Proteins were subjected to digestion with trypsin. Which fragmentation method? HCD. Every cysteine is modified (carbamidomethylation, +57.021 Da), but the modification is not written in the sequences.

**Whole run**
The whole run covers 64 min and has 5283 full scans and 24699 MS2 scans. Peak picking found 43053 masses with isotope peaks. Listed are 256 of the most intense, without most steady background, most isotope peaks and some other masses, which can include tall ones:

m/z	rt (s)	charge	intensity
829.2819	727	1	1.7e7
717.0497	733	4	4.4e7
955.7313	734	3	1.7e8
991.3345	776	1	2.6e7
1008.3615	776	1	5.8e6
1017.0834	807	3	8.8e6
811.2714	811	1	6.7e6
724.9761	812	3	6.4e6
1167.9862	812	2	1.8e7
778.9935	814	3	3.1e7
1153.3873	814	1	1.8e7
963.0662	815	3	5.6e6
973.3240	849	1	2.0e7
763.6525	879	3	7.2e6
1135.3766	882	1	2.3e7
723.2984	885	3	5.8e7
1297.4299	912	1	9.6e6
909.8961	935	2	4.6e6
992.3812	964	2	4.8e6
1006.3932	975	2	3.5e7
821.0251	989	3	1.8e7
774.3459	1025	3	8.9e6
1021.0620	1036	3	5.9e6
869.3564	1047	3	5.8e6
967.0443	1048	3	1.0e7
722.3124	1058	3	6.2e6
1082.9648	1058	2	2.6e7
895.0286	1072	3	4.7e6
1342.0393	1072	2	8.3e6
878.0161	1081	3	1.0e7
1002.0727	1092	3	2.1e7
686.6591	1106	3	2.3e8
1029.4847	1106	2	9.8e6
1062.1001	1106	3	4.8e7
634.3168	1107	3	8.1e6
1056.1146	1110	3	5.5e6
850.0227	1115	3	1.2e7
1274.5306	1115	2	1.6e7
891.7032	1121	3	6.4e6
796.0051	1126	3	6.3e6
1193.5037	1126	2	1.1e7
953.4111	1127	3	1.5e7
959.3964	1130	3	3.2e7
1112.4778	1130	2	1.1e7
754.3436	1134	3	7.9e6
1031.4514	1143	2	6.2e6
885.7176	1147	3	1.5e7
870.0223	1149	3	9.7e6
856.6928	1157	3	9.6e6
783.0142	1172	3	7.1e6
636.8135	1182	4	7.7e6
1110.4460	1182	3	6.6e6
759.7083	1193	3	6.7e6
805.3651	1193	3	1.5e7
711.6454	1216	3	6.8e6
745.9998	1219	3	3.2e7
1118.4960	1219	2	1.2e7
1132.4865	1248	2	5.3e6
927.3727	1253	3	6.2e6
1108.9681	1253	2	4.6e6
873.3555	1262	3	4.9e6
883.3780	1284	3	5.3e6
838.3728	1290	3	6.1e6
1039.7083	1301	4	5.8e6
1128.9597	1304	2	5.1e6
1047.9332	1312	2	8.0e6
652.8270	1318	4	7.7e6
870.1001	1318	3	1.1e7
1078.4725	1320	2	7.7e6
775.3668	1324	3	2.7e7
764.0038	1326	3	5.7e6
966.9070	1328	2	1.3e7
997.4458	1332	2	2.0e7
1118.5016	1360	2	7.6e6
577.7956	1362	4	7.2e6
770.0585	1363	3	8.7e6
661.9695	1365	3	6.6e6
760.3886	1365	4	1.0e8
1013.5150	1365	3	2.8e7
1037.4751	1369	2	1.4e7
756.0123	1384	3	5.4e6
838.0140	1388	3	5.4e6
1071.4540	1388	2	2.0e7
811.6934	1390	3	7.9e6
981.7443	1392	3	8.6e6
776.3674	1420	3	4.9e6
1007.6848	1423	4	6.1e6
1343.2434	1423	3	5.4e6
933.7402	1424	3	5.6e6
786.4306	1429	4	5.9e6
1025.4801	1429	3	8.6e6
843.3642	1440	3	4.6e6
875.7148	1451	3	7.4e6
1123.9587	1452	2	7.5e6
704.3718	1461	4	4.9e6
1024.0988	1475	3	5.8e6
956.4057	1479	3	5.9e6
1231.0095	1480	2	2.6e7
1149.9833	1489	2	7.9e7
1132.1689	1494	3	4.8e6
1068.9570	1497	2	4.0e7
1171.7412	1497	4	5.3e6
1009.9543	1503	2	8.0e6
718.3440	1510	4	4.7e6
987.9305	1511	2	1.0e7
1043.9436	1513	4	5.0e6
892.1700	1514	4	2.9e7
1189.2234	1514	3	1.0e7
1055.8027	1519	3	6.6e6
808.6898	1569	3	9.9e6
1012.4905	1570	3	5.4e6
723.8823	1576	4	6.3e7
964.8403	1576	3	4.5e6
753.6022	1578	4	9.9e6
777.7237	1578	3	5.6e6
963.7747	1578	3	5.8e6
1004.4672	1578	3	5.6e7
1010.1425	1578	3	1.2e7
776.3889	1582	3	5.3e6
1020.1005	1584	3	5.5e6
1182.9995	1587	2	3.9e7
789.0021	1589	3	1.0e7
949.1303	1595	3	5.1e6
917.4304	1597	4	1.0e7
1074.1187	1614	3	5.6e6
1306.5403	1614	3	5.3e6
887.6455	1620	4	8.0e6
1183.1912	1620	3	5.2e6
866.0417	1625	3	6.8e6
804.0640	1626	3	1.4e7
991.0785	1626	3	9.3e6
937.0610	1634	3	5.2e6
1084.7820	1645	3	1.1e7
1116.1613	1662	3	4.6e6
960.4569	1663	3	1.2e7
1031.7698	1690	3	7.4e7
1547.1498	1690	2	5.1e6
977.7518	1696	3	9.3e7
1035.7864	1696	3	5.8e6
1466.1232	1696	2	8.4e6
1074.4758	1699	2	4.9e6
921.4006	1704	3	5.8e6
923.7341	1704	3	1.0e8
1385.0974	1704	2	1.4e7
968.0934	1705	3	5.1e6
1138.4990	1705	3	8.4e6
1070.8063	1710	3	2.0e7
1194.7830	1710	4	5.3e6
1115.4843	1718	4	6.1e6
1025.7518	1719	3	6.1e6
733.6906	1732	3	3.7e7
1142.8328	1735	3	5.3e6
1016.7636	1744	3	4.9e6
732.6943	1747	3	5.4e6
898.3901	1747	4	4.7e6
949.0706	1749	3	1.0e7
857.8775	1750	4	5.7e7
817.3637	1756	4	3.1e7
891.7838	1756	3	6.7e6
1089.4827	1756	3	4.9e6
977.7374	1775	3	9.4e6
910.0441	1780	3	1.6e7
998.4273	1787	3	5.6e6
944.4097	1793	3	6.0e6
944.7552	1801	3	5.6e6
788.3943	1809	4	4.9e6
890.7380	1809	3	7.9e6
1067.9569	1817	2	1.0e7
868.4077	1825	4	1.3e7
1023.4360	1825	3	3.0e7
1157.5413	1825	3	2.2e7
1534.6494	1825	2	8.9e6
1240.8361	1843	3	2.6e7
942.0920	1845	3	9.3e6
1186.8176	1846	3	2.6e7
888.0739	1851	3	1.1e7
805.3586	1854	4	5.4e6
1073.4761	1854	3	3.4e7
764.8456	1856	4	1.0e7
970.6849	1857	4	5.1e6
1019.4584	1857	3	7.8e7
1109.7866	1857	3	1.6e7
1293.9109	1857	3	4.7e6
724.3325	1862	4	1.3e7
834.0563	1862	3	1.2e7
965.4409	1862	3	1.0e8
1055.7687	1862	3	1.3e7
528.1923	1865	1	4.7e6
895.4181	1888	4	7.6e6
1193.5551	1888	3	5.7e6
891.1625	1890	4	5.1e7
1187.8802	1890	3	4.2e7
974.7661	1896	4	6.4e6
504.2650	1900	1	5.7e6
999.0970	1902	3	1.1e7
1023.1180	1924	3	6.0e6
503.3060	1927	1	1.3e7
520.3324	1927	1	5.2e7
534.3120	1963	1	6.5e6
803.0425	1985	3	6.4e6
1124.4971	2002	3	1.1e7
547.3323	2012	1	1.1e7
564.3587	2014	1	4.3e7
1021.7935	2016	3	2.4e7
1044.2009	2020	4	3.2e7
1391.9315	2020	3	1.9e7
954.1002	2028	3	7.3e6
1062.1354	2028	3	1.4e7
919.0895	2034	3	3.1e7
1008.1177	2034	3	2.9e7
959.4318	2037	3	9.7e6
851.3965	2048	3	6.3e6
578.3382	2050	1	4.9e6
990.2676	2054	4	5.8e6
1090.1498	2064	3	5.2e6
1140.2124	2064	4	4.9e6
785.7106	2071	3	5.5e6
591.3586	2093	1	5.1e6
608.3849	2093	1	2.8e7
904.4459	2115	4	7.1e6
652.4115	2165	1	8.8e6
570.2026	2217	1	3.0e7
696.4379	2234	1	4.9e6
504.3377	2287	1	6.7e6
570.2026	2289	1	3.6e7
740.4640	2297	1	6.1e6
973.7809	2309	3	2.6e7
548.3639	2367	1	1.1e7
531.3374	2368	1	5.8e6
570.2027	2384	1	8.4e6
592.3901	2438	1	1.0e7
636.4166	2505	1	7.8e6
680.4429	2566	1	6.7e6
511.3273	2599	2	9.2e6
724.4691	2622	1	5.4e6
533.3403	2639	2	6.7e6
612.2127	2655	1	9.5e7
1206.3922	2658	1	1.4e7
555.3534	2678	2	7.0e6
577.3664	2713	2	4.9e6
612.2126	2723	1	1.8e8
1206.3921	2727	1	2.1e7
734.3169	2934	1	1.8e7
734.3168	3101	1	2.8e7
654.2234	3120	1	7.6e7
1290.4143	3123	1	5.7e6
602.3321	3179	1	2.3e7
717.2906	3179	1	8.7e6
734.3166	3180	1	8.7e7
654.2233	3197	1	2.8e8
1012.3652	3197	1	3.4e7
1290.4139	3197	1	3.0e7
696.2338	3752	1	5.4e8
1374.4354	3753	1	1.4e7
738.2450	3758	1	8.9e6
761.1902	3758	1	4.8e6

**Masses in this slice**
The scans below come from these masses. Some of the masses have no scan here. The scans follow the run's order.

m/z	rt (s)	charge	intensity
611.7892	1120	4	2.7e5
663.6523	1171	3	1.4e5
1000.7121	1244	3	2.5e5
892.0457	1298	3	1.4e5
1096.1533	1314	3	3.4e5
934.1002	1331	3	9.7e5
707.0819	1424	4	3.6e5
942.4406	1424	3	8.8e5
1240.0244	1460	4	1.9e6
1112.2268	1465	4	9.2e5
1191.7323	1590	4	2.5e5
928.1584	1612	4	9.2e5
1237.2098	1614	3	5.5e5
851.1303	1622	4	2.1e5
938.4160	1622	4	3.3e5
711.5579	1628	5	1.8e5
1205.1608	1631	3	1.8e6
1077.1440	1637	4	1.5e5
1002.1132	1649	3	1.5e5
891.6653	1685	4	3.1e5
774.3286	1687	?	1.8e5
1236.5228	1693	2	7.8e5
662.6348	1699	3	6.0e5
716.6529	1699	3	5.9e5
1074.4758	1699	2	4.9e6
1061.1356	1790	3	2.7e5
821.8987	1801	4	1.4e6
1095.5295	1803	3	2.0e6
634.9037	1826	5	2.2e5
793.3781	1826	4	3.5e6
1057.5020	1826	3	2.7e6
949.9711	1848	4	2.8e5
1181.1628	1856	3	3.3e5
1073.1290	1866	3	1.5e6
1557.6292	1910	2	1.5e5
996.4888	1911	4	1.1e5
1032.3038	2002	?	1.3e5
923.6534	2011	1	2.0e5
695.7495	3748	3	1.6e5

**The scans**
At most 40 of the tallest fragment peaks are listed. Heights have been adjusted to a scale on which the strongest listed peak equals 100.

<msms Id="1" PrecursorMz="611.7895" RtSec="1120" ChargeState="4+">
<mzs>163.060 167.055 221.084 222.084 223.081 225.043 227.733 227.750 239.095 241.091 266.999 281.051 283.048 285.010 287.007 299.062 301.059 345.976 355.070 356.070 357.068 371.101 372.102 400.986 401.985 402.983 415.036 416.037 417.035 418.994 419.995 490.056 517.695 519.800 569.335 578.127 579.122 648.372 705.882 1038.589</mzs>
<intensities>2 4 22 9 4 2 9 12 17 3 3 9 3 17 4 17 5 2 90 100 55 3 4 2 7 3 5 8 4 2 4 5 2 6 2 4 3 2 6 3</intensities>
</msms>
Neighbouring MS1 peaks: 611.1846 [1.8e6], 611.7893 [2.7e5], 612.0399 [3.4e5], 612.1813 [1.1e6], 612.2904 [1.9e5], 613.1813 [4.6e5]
Peaks accounted for:
519.800  y9 2+
569.335  y10 2+
648.372  y12 2+
705.882  y13 2+
1038.589  y9
Interpretation: EGGCSTEQNADASVPENTKPKPK, probability 60%

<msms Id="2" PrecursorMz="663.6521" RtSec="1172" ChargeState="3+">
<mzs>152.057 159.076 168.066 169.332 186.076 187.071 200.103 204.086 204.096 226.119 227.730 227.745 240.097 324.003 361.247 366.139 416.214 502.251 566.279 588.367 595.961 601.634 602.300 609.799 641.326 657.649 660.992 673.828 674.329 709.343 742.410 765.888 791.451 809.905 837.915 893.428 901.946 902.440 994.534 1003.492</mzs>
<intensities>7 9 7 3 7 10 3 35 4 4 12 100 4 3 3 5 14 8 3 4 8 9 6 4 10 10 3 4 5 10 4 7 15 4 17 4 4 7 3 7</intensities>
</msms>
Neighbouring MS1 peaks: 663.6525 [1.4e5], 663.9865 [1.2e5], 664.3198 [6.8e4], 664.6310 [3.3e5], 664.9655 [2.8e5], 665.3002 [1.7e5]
Peaks accounted for:
159.076  a2
187.071  b2
416.214  y4
502.251  y9 2+
566.279  y10 2+
601.634  y17 3+
609.799  y11 2+
641.326  y6
657.649  precursor-H2O 3+
673.828  y12 2+
674.329  y12 2+ iso1
709.343  y13 2+
765.888  y14 2+
837.915  y16 2+
893.428  y17-NH3 2+
901.946  y17 2+
902.440  y17 2+ iso1
1003.492  y9
Interpretation: GEQGSLAQSQPQHPQPGDK, probability 99%

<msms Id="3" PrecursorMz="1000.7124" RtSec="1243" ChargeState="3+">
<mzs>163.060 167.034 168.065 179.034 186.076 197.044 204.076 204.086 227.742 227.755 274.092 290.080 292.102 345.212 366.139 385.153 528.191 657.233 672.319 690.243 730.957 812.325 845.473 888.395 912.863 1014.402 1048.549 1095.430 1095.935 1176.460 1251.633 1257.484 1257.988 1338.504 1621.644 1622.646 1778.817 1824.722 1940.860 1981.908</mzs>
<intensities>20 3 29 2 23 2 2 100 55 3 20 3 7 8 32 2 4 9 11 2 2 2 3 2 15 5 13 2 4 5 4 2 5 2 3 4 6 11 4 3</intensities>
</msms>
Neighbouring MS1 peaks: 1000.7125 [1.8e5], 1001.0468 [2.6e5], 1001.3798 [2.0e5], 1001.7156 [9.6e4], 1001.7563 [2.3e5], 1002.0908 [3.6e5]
Peaks accounted for:
168.065  ox HexNAc-2H2O
186.076  ox HexNAc-H2O
204.086  ox HexNAc
290.080  b2
345.212  y3
366.139  ox HexHexNAc
385.153  b3-H2O
528.191  ox Hex2HexNAc
672.319  y6
888.395  y8
912.863  Y1 2+
1014.402  Y2 2+
1095.430  Y3 2+
1095.935  Y3 2+ iso1
1176.460  Y4 2+
1257.484  Y5 2+
1257.988  Y5 2+ iso1
1621.644  Y0
1622.646  Y0 iso1
1824.722  Y1
Interpretation: ECLGNCSEPDDPTK plus an N-glycan near 1378 Da; its composition is open, probability 90%

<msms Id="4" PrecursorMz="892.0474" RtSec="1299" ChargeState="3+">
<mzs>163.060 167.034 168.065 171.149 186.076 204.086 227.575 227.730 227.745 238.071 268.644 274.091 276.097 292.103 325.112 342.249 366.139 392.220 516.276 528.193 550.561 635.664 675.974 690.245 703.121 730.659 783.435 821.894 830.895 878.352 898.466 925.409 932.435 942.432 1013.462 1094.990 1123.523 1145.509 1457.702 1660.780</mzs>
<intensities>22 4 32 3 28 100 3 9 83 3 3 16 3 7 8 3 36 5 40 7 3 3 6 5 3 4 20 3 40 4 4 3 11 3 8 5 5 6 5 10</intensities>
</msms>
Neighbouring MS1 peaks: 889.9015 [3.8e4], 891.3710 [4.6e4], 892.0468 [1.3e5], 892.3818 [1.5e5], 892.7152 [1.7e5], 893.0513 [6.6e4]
Peaks accounted for:
168.065  ox HexNAc-2H2O
171.149  a2
186.076  ox HexNAc-H2O
204.086  ox HexNAc
366.139  ox HexHexNAc
392.220  y8 2+
516.276  y5
528.193  ox Hex2HexNAc
675.974  Y3 3+
783.435  y8
830.895  Y1 2+
898.466  y9
925.409  b9-NH3
932.435  Y2 2+
942.432  b9
1013.462  Y3 2+
1457.702  Y0
1660.780  Y1
Interpretation: VVNCSDPGIPANSK carrying about 1216 Da of N-glycan of unsettled composition, probability 90%

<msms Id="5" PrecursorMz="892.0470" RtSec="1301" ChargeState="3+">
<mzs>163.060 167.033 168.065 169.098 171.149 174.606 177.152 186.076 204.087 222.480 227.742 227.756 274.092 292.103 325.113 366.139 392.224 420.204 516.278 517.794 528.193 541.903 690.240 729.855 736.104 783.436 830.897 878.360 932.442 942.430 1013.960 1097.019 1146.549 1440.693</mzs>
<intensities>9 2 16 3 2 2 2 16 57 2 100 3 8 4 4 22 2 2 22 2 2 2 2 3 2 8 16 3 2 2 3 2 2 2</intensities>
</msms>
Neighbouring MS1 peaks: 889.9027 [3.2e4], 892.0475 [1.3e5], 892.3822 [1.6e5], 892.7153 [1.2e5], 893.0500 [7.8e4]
Peaks accounted for: none made
Interpretation: no reliable match

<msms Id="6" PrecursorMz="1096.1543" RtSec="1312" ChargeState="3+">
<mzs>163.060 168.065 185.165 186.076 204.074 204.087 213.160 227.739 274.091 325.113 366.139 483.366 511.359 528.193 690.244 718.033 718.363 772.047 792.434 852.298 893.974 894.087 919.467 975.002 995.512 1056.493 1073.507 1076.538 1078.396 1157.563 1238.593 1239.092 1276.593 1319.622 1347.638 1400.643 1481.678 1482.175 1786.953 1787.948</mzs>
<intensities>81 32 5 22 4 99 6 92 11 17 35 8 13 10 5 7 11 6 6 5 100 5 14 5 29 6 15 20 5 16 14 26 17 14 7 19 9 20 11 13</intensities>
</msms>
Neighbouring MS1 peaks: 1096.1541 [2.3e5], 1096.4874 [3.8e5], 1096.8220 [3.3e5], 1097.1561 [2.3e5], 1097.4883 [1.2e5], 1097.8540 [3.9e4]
Peaks accounted for: none made
Interpretation: unknown

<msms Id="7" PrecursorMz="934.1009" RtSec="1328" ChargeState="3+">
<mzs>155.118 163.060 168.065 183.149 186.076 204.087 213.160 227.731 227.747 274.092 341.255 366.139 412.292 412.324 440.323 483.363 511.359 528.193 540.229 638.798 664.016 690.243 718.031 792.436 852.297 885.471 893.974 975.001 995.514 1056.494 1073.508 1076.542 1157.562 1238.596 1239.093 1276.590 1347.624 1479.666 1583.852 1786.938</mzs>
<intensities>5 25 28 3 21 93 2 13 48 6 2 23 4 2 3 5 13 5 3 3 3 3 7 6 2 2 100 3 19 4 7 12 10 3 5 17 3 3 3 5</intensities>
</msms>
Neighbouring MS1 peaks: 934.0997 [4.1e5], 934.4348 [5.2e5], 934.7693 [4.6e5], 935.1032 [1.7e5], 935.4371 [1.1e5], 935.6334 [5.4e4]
Peaks accounted for:
168.065  ox HexNAc-2H2O
186.076  ox HexNAc-H2O
204.087  ox HexNAc
213.160  internal VL
341.255  b3
366.139  ox HexHexNAc
440.323  b4
483.363  a5
511.359  b5
528.193  ox Hex2HexNAc
540.229  internal PPSEE
664.016  Y2 3+
718.031  Y3 3+
792.436  Y0 2+
893.974  Y1 2+
995.514  Y2 2+
1056.494  y10-NH3
1073.508  y10
1076.542  Y3 2+
1157.562  Y4 2+
1238.596  Y5 2+
1239.093  Y5 2+ iso1
1583.852  Y0
1786.938  Y1
Interpretation: KVLVAPPSEEANTTK carrying about 1216 Da of N-glycan of unsettled composition, probability 90%

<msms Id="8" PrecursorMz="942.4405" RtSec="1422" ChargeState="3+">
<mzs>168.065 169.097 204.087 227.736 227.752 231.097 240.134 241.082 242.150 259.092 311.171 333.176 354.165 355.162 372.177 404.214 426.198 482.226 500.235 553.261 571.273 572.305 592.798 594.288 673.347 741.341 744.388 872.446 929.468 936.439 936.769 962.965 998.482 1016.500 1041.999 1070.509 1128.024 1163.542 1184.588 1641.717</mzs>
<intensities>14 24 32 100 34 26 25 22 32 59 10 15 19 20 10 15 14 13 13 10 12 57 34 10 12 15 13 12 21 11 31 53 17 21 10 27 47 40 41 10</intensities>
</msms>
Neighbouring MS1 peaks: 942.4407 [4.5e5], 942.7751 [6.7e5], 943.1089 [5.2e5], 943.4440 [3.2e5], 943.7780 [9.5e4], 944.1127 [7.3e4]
Peaks accounted for:
169.097  internal AP
231.097  a2
240.134  internal APA
241.082  b2-H2O
242.150  internal LQ
259.092  b2
311.171  internal APAA
333.176  y3
354.165  b3-H2O
355.162  internal PAAD
372.177  b3
404.214  y4
426.198  internal PAAAD
482.226  b4-H2O
500.235  b4
553.261  b5-H2O
571.273  b5
572.305  y6
592.798  y14 2+
673.347  y7
744.388  y8
872.446  y10
929.468  y11
936.439  precursor-H2O 3+
936.769  precursor-NH3 3+
962.965  y21 2+
998.482  y22 2+
1016.500  y12
1041.999  y23 2+
1070.509  y24 2+
1128.024  y25 2+
1163.542  y26 2+
1184.588  y14
1641.717  b16
Interpretation: EELQAN(+0.98)GSAPAADKEEPASGGAATPAAADK, probability 99%

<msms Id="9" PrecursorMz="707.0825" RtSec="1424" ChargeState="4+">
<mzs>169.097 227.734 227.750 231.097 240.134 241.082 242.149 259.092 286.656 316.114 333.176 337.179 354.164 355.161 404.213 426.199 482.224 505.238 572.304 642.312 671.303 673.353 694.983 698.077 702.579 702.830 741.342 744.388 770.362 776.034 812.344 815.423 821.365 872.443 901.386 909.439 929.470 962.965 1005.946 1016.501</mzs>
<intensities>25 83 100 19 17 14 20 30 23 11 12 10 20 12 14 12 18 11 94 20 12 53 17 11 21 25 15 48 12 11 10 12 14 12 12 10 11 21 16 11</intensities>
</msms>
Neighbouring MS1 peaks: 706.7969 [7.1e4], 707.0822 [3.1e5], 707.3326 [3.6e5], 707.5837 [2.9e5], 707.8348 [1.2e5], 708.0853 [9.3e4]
Same neutral mass as scan 8, in a different charge state and at about the same time. Shared peaks include scan 8's y4, y6, y7, y8, y10, y11, y12 and y21 2+.
Peaks accounted for:
169.097  internal AP
231.097  a2
240.134  internal APA
241.082  b2-H2O
242.149  internal LQ
259.092  b2
286.656  y6 2+
333.176  y3
337.179  y7 2+
354.164  b3-H2O
355.161  internal PAAD
404.213  y4
426.199  internal PAAAD
482.224  b4-H2O
572.304  y6
642.312  y21 3+
673.353  y7
702.579  precursor-H2O 4+
702.830  precursor-NH3 4+
744.388  y8
776.034  y26 3+
812.344  b8-H2O
815.423  y9
821.365  b16 2+
872.443  y10
901.386  b9
929.470  y11
962.965  y21 2+
1005.946  b21 2+
1016.501  y12
Interpretation: EELQAN(+0.98)GSAPAADKEEPASGGAATPAAADK, probability 85%

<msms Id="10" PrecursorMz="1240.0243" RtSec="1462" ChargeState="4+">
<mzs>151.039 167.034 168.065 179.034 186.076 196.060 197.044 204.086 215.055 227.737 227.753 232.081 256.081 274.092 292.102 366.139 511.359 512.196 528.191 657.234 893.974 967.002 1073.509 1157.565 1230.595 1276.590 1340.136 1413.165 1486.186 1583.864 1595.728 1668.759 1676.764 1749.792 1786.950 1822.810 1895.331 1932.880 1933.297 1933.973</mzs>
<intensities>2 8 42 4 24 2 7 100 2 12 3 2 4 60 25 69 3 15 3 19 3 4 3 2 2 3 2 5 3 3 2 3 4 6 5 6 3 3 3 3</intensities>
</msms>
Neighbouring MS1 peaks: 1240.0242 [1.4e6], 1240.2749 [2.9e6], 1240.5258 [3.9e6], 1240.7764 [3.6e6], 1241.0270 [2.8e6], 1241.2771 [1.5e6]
Peaks accounted for: none made
Interpretation: none found

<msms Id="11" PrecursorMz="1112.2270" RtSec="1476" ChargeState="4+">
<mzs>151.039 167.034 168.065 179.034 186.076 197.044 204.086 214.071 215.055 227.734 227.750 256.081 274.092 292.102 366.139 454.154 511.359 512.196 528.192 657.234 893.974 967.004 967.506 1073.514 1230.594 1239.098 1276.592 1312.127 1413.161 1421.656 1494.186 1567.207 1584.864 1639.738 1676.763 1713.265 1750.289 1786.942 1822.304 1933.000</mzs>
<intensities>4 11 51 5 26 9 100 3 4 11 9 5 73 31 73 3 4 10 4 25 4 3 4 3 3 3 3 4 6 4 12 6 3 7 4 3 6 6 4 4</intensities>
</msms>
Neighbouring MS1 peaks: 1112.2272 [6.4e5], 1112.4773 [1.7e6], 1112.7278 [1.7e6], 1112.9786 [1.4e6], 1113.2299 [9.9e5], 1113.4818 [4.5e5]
Peaks accounted for: none made
Interpretation: no peptide assigned

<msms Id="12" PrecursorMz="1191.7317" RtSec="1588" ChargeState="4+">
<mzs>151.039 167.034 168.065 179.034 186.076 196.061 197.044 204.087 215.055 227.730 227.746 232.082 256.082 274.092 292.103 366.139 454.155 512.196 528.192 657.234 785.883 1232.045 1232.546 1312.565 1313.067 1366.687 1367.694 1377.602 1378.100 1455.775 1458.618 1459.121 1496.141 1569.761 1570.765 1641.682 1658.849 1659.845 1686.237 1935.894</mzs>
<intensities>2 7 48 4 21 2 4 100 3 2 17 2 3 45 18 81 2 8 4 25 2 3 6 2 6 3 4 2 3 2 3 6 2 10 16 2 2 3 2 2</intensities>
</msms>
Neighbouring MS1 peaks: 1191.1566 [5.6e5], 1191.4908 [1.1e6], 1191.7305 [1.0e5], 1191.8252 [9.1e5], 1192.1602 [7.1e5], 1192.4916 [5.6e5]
Peaks accounted for: none made
Interpretation: unknown

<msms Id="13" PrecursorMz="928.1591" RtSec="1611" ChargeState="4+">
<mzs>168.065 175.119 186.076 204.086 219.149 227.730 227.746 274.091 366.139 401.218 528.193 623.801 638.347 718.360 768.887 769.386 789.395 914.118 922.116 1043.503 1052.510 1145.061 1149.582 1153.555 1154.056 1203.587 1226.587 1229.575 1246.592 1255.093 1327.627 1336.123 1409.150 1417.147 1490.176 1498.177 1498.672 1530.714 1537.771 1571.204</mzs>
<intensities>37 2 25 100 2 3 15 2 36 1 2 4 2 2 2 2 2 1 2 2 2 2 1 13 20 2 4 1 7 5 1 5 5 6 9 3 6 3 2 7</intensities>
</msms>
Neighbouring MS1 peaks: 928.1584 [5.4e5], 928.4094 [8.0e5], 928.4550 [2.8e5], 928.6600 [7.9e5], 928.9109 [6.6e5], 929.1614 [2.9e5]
Peaks accounted for: none made
Interpretation: no reliable match

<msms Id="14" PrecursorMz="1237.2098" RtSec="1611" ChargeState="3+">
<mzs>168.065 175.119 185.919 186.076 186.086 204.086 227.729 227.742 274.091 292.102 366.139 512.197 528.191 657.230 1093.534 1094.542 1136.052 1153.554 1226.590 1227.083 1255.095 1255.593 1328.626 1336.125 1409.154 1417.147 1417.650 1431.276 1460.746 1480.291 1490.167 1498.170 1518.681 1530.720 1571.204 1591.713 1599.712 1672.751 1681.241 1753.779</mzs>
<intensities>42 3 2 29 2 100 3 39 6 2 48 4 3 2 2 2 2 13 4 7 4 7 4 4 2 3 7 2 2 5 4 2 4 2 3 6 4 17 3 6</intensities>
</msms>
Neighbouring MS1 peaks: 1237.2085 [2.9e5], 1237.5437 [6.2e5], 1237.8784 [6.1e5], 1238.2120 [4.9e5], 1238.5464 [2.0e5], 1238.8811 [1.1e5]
Peaks accounted for: none made
Interpretation: no reliable match

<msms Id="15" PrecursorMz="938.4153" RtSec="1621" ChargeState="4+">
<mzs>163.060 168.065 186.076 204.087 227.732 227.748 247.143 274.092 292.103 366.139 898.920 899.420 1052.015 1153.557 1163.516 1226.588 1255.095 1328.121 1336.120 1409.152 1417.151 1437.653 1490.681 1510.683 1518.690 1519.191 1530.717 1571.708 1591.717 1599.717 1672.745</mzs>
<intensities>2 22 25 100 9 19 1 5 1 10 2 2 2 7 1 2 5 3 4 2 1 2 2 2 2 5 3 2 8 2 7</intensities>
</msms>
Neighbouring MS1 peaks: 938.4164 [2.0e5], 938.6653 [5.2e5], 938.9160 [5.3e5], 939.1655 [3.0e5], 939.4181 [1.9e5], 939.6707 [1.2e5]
Peaks accounted for: none made
Interpretation: no peptide assigned

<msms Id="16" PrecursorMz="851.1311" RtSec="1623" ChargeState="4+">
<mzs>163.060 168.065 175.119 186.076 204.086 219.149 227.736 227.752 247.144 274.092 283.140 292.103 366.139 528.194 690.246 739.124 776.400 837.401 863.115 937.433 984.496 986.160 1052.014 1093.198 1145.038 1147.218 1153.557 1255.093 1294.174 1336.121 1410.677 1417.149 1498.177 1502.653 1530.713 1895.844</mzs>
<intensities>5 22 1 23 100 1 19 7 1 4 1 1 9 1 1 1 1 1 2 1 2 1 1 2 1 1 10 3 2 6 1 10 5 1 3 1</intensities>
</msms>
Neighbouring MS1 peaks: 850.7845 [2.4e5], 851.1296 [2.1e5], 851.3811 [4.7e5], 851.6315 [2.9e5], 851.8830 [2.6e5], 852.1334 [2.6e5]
Peaks accounted for: none made
Interpretation: no reliable match

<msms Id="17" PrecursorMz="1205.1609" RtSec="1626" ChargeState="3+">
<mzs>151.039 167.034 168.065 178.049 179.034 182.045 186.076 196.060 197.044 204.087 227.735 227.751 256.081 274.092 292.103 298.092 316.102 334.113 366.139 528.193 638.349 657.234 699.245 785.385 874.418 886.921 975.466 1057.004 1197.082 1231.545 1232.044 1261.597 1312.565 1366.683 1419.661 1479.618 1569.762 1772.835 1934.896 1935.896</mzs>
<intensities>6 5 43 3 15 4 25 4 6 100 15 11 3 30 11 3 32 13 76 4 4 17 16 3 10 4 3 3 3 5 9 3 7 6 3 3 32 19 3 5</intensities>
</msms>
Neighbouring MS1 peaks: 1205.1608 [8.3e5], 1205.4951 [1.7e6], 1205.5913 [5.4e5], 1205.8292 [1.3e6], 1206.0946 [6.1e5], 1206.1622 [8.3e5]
Peaks accounted for: none made
Interpretation: unassigned

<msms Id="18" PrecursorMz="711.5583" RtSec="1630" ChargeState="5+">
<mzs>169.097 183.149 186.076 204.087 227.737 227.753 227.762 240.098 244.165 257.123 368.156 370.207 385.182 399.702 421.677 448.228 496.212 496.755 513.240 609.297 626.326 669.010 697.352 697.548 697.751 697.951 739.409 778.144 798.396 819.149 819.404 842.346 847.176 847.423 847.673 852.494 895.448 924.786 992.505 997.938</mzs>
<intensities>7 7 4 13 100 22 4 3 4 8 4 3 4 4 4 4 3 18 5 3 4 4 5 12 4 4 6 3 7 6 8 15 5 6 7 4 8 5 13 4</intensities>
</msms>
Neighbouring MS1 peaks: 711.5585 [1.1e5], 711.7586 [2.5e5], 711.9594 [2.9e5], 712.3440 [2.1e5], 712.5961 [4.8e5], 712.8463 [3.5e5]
Peaks accounted for:
169.097  b2
244.165  y2
370.207  y4-H2O
399.702  y8 2+
448.228  y9 2+
496.755  y10 2+
697.352  y33 5+
697.548  y33 5+ iso1
697.751  y33 5+ iso2
697.951  y33 5+ iso3
798.396  y8
895.448  y9
924.786  y27 3+
992.505  y10
Interpretation: APIYISHPENPSKPSPCSAGETLKPPPPSEGSPK, probability 60%
Apparently also in the isolation window: QQQQLLIQQQQQQQQQPQQNHMS [z=4] - b2 257.123, b3 385.182, b4 513.240, b5 626.326, b6 739.409, b7 852.494

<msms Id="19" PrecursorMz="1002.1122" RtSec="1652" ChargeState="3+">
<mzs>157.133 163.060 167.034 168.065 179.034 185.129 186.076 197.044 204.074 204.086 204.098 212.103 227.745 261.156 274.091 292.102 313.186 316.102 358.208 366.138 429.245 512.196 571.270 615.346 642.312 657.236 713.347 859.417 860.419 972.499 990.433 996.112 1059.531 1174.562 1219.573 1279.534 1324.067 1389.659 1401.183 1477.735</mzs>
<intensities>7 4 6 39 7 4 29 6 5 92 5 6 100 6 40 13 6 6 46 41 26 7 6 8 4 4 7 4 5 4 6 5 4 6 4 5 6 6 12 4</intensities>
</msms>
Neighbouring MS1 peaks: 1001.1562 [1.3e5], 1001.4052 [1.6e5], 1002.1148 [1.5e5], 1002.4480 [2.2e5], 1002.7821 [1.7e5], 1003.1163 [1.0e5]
Peaks accounted for:
157.133  a2
185.129  b2
261.156  y2
313.186  b3
358.208  y3
429.245  y4
571.270  b5
615.346  y6
642.312  b6
713.347  b7
859.417  y8
972.499  y9
996.112  precursor-H2O 3+
1059.531  y10
1174.562  y11
1389.659  y13
Interpretation: ALQEEAANSADDQSGGANTDSLDESVAPNK, probability 90%

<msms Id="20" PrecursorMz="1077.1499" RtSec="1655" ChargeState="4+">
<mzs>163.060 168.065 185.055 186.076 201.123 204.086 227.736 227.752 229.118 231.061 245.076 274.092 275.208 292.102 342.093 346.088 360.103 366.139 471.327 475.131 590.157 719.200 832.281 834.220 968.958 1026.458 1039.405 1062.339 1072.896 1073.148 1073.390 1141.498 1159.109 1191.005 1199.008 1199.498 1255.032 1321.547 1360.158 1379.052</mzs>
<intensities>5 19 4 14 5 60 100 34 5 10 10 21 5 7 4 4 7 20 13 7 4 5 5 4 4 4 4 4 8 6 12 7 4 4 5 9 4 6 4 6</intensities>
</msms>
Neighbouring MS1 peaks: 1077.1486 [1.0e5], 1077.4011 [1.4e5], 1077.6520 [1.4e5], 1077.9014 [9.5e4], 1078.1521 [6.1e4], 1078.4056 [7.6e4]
Peaks accounted for:
201.123  a2
229.118  b2
275.208  y2
471.327  y4
832.281  b7
968.958  y16 2+
1026.458  y17 2+
1062.339  b9
1072.896  precursor-NH3 4+
1073.148  precursor-NH3 4+ iso1
1073.390  precursor-NH3 4+ iso2
1141.498  y19 2+
1199.008  y20 2+
1255.032  y21-NH3 2+
Interpretation: LDEDDDEDDEDDEDDEDDDDDDFDEEETEEKVPVKK, probability 90%

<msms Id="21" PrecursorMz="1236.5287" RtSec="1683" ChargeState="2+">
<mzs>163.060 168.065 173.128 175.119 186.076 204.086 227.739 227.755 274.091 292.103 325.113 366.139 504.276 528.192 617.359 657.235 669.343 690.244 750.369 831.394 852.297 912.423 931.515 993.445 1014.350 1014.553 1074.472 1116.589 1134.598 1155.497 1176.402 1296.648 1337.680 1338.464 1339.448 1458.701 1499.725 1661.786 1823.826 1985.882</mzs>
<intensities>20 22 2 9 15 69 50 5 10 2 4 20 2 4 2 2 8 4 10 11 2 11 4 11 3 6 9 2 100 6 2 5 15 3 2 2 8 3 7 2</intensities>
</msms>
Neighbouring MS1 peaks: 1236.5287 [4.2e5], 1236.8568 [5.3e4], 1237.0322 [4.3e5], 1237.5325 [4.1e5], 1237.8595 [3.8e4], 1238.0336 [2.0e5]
Peaks accounted for:
168.065  ox HexNAc-2H2O
173.128  a2
175.119  y1
186.076  ox HexNAc-H2O
204.086  ox HexNAc
366.139  ox HexHexNAc
504.276  y4
528.192  ox Hex2HexNAc
617.359  y5
669.343  Y2 2+
750.369  Y3 2+
831.394  Y4 2+
912.423  Y5 2+
931.515  Y0
1134.598  Y1
1337.680  Y2
1499.725  Y3
1661.786  Y4
1823.826  Y5
Interpretation: SINLTLDR carrying about 1541 Da of N-glycan of unsettled composition, probability 90%

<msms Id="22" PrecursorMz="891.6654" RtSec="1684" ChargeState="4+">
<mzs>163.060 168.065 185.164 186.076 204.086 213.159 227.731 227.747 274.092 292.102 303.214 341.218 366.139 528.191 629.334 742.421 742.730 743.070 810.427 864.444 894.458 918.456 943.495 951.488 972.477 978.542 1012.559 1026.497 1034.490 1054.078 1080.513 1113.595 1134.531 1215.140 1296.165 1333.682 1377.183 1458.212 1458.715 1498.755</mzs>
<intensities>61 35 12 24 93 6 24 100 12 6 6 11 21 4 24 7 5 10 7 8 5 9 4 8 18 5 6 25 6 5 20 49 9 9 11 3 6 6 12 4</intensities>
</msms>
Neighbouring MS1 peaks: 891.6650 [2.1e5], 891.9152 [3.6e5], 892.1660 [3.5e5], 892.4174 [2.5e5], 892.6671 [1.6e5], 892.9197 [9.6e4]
Peaks accounted for:
168.065  ox HexNAc-2H2O
185.164  a2
186.076  ox HexNAc-H2O
204.086  ox HexNAc
213.159  b2
303.214  y2
341.218  b3
366.139  ox HexHexNAc
528.191  ox Hex2HexNAc
629.334  y5
742.421  y6
742.730  Y1 3+
743.070  Y1 3+ iso1
810.427  Y2 3+
864.444  Y3 3+
918.456  Y4 3+
972.477  Y5 3+
978.542  y8
1113.595  Y1 2+
1215.140  Y2 2+
1296.165  Y3 2+
1377.183  Y4 2+
1458.212  Y5 2+
1458.715  Y5 2+ iso1
Interpretation: LVQVGIYNGTHVIPNDRK with an N-glycan of about 1541 Da, composition not settled, probability 90%

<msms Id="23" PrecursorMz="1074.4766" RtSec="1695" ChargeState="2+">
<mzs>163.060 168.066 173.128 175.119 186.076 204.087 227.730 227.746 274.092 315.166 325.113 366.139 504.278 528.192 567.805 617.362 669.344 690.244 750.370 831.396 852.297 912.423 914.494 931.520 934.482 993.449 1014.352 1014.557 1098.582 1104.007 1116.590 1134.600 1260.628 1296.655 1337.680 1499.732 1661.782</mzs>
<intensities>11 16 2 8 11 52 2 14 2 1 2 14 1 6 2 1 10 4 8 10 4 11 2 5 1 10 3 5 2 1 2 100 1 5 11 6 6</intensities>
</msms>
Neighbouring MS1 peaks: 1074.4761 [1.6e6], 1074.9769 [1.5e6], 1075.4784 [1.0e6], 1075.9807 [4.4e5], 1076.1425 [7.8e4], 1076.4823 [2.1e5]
Peaks accounted for:
168.066  ox HexNAc-2H2O
173.128  a2
175.119  y1
186.076  ox HexNAc-H2O
204.087  ox HexNAc
315.166  b3
366.139  ox HexHexNAc
504.278  y4
528.192  ox Hex2HexNAc
567.805  Y1 2+
617.362  y5
669.344  Y2 2+
750.370  Y3 2+
831.396  Y4 2+
912.423  Y5 2+
931.520  Y0
1134.600  Y1
1337.680  Y2
1499.732  Y3
1661.782  Y4
Interpretation: SIN(+1216.42)LTLDR, probability 90%

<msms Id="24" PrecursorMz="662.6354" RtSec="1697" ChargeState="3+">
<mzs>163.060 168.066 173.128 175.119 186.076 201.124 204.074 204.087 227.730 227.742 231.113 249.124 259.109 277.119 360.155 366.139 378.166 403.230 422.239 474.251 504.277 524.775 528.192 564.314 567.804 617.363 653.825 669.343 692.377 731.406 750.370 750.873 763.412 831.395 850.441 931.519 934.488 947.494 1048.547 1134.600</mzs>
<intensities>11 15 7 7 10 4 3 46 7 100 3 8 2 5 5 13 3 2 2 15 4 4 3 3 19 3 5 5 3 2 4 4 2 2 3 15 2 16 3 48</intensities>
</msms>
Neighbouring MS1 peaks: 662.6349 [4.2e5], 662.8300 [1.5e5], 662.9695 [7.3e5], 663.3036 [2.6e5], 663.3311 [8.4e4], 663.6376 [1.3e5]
Peaks accounted for:
168.066  ox HexNAc-2H2O
173.128  a2
175.119  y1
186.076  ox HexNAc-H2O
201.124  b2
204.087  ox HexNAc
366.139  ox HexHexNAc
403.230  y3
504.277  y4
528.192  ox Hex2HexNAc
567.804  Y1 2+
617.363  y5
669.343  Y2 2+
731.406  y6
750.370  Y3 2+
750.873  Y3 2+ iso1
831.395  Y4 2+
931.519  Y0
1134.600  Y1
Interpretation: SIN(+1054.37)LTLDR, probability 90%

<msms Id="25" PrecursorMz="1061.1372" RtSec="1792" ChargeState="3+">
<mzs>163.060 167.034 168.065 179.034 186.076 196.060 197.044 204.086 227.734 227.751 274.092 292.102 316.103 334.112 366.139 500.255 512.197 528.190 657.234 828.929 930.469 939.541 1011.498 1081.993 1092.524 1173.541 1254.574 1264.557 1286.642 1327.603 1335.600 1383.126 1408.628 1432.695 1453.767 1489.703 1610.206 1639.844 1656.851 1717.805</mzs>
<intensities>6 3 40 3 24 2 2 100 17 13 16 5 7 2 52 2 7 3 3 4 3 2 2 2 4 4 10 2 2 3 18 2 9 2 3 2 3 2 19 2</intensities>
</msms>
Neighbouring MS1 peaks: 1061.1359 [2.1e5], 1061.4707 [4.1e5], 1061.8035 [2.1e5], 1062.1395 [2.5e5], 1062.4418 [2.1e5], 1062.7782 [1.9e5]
Peaks accounted for: none made
Interpretation: no confident match

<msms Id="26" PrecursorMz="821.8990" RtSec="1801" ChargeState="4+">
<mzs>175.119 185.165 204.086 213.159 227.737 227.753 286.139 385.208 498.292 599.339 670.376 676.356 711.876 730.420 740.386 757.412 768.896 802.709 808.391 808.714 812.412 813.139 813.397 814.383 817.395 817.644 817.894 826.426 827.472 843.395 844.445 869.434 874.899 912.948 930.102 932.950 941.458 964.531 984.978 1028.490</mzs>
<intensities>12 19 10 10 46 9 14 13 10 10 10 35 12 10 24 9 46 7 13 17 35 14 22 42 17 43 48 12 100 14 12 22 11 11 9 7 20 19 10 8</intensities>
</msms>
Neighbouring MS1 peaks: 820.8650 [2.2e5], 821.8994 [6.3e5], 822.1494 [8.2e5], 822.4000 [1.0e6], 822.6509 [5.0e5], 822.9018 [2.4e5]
Peaks accounted for:
175.119  y1
185.165  a2
213.159  b2
286.139  internal LDG
385.208  b4
498.292  b5
599.339  b6
670.376  b7
676.356  y15 2+
711.876  y16 2+
730.420  y8
740.386  y17 2+
757.412  b8
768.896  y18 2+
812.412  y19 2+
814.383  y29 3+
817.395  precursor-H2O 4+
817.644  precursor-NH3 4+
817.894  precursor-NH3 4+ iso1
826.426  b9-H2O
827.472  y9
843.395  y30 3+
844.445  b9
869.434  y20 2+
912.948  y21 2+
932.950  y22-NH3 2+
941.458  y22 2+
964.531  y10
984.978  y23 2+
1028.490  y24 2+
Interpretation: VLDGLTASSPGSGSSSGSNSGGAGSGSVHPGGTAGVLR, probability 99%

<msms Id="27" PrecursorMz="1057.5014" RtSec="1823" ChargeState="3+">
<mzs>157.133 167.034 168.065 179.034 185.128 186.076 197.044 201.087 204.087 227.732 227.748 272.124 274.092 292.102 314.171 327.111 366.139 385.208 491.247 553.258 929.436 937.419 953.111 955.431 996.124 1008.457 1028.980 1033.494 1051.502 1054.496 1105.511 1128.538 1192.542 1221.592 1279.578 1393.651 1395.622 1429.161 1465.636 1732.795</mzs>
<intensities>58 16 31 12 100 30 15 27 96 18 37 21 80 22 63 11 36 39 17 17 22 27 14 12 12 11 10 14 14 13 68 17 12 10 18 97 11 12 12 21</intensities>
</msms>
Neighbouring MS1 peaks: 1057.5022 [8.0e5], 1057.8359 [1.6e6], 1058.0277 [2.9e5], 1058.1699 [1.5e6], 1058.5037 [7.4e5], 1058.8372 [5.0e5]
Peaks accounted for:
157.133  a2
185.128  b2
201.087  internal AE
272.124  internal AEA
314.171  b3
385.208  b4
491.247  y4
553.258  y11 2+
937.419  y9
953.111  y29 3+
996.124  y30 3+
1008.457  y10
1033.494  b21 2+
1051.502  precursor-H2O 3+
1105.511  y11
1128.538  y23 2+
1192.542  y12
1221.592  y25 2+
1279.578  y13
1393.651  y28 2+
1429.161  y29 2+
1465.636  y15
1732.795  y18
Interpretation: LAEAPSCSVSISHVGPIADSSPAGSSSQSQEK, probability 90%

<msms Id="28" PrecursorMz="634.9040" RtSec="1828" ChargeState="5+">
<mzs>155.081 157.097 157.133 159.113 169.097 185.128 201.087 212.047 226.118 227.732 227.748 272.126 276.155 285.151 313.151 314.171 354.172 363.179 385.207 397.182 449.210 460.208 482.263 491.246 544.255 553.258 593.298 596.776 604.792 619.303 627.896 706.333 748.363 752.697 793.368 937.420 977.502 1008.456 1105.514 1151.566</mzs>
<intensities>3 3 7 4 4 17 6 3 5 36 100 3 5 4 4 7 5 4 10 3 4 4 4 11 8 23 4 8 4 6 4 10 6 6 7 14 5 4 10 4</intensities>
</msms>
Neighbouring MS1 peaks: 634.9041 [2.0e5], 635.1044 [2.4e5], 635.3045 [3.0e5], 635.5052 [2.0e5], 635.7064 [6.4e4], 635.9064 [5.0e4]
Same neutral mass as scan 27, in a different charge state and at about the same time. The peaks in common include that scan's b2, b3, b4, y4, y9, y10, y11 and y11 2+.
Peaks accounted for:
155.081  internal GP
157.097  internal VG
157.133  a2
169.097  internal AP
185.128  b2
201.087  internal AE
226.118  internal PAG
272.126  internal AEA
276.155  y2
313.151  internal SPAG
314.171  b3
385.207  b4
460.208  y9-H2O 2+
482.263  b5
491.246  y4
544.255  y11-H2O 2+
553.258  y11 2+
596.776  y12 2+
619.303  y5
706.333  y6
748.363  b15 2+
752.697  y23 3+
793.368  y7
937.420  y9
1008.456  y10
1105.514  y11
Interpretation: LAEAPSCSVSISHVGPIADSSPAGSSSQSQEK, probability 90%

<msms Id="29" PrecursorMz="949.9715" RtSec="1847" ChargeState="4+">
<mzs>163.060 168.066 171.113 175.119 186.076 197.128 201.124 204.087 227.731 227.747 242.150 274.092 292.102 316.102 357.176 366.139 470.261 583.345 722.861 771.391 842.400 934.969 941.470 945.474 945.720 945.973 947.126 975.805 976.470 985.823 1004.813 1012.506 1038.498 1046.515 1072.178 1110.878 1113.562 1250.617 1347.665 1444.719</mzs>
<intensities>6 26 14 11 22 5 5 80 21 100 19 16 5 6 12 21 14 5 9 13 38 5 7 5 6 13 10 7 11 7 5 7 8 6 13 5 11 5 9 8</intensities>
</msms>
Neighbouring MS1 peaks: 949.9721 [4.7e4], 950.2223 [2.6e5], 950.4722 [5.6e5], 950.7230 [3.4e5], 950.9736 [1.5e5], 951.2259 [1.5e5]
Peaks accounted for:
171.113  b2
175.119  y1
242.150  b3
357.176  internal GALD
470.261  b5
583.345  b6
722.861  y14 2+
771.391  y15 2+
842.400  y8
941.470  y9
945.474  precursor-H2O 4+
945.720  precursor-NH3 4+
945.973  precursor-NH3 4+ iso1
975.805  y30 3+
985.823  b31 3+
1004.813  y31 3+
1012.506  y10
1038.498  y32 3+
1046.515  y21 2+
1072.178  y33 3+
1113.562  y11
1250.617  y12
1347.665  y13
1444.719  y14
Interpretation: IGALDLTTSSSSSSPTTVHSPAASPPPHTAVPESAPADR, probability 90%

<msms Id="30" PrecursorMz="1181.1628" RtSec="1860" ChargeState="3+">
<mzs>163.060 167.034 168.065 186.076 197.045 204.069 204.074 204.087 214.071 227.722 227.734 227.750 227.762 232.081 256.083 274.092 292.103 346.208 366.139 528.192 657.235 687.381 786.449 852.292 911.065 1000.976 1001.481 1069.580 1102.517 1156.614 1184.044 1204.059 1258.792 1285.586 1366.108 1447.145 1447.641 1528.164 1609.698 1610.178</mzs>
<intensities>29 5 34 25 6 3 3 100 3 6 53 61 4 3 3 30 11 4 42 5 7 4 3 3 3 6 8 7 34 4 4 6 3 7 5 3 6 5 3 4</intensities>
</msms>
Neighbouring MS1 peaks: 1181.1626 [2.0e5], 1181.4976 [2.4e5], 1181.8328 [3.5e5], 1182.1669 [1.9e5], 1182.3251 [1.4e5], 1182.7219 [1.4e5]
Peaks accounted for:
168.065  ox HexNAc-2H2O
186.076  ox HexNAc-H2O
204.087  ox HexNAc
346.208  y3
366.139  ox HexHexNAc
528.192  ox Hex2HexNAc
687.381  y6
786.449  y7
1000.976  Y0 2+
1001.481  Y0 2+ iso1
1069.580  y9
1102.517  Y1 2+
1156.614  y10
1204.059  Y2 2+
1366.108  Y4 2+
1447.145  Y5 2+
1447.641  Y5 2+ iso1
Interpretation: GPDLSNCTSPWVNQVAQK with an N-glycan of about 1541 Da, composition not settled, probability 90%

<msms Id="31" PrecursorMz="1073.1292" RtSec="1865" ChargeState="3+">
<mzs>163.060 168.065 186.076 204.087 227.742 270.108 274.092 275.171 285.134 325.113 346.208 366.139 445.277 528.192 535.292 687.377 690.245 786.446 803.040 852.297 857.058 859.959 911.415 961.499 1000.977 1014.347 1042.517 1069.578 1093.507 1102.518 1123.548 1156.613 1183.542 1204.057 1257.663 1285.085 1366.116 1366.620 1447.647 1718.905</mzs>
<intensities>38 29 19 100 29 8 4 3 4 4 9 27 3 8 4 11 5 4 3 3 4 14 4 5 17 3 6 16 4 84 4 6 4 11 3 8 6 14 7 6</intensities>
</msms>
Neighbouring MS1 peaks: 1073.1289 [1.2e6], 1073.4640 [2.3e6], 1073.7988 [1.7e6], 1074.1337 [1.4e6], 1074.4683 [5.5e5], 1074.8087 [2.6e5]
Peaks accounted for:
168.065  ox HexNAc-2H2O
186.076  ox HexNAc-H2O
204.087  ox HexNAc
270.108  b3
275.171  y2
346.208  y3
366.139  ox HexHexNAc
445.277  y4
528.192  ox Hex2HexNAc
535.292  y9 2+
687.377  y6
786.446  y7
803.040  Y2 3+
857.058  Y3 3+
1000.977  Y0 2+
1069.578  y9
1102.518  Y1 2+
1156.613  y10
1204.057  Y2 2+
1257.663  y11
1285.085  Y3 2+
1366.116  Y4 2+
1366.620  Y4 2+ iso1
Interpretation: GPDLSNCTSPWVNQVAQK with an N-glycan of about 1216 Da, composition not settled, probability 90%

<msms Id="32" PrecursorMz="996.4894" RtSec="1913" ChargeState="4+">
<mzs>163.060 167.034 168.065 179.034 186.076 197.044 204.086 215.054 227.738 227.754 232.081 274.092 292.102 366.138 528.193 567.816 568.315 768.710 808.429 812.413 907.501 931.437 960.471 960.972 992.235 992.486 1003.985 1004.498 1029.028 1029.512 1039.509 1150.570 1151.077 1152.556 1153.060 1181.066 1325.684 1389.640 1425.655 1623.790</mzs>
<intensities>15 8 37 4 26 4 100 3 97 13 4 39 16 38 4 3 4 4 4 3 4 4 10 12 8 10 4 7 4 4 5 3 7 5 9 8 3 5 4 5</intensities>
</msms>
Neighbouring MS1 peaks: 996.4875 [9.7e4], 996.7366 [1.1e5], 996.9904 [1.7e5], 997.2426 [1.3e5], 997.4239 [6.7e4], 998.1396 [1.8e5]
Peaks accounted for:
567.816  b10 2+
568.315  b10 2+ iso1
768.710  y21 3+
808.429  b7
907.501  b8
960.471  y17 2+
960.972  y17 2+ iso1
992.235  precursor-NH3 4+
992.486  precursor-NH3 4+ iso1
1003.985  y18 2+
1039.509  y19 2+
1152.556  y21 2+
1153.060  y21 2+ iso1
1181.066  y22 2+
1389.640  y26 2+
Interpretation: QRPPESLVNLASDTNGPEASPSPCRPQPQSPLGNQEK, probability 90%

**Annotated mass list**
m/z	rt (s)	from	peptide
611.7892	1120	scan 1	EGGCSTEQNADASVPENTKPKPK (uncertain)
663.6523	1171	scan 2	GEQGSLAQSQPQHPQPGDK
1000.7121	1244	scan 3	ECLGNCSEPDDPTK with an N-glycan of about 1378 Da, composition not settled
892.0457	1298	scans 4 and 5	VVNCSDPGIPANSK with an N-glycan of about 1216 Da, composition not settled
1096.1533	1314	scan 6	unknown
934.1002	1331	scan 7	KVLVAPPSEEANTTK, glycosylated (about 1216 Da of glycan, composition uncertain)
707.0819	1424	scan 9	EELQAN(+0.98)GSAPAADKEEPASGGAATPAAADK
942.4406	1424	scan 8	EELQAN(+0.98)GSAPAADKEEPASGGAATPAAADK
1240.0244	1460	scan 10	unknown
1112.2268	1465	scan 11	unknown
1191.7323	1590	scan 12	unknown
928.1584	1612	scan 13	unknown
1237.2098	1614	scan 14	unknown
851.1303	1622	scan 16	unknown
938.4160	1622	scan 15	unknown
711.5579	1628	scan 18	APIYISHPENPSKPSPCSAGETLKPPPPSEGSPK (uncertain)
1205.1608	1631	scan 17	unknown
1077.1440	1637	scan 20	LDEDDDEDDEDDEDDEDDDDDDFDEEETEEKVPVKK
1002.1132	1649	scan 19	ALQEEAANSADDQSGGANTDSLDESVAPNK
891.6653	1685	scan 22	LVQVGIYNGTHVIPNDRK with an N-glycan of about 1541 Da, composition not settled
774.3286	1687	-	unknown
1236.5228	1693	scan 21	SINLTLDR carrying about 1541 Da of N-glycan of unsettled composition
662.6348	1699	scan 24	SIN(+1054.37)LTLDR
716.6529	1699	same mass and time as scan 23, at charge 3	SIN(+1216.42)LTLDR
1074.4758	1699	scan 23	SIN(+1216.42)LTLDR
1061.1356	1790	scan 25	unknown
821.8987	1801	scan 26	VLDGLTASSPGSGSSSGSNSGGAGSGSVHPGGTAGVLR
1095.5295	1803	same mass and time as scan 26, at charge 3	VLDGLTASSPGSGSSSGSNSGGAGSGSVHPGGTAGVLR
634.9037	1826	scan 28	LAEAPSCSVSISHVGPIADSSPAGSSSQSQEK
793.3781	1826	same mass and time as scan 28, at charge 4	LAEAPSCSVSISHVGPIADSSPAGSSSQSQEK
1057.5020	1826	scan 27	LAEAPSCSVSISHVGPIADSSPAGSSSQSQEK
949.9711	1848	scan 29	IGALDLTTSSSSSSPTTVHSPAASPPPHTAVPESAPADR
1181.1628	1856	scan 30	GPDLSNCTSPWVNQVAQK with an N-glycan of about 1541 Da, composition not settled
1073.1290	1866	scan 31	GPDLSNCTSPWVNQVAQK carrying about 1216 Da of N-glycan of unsettled composition
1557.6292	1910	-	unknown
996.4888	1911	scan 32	QRPPESLVNLASDTNGPEASPSPCRPQPQSPLGNQEK
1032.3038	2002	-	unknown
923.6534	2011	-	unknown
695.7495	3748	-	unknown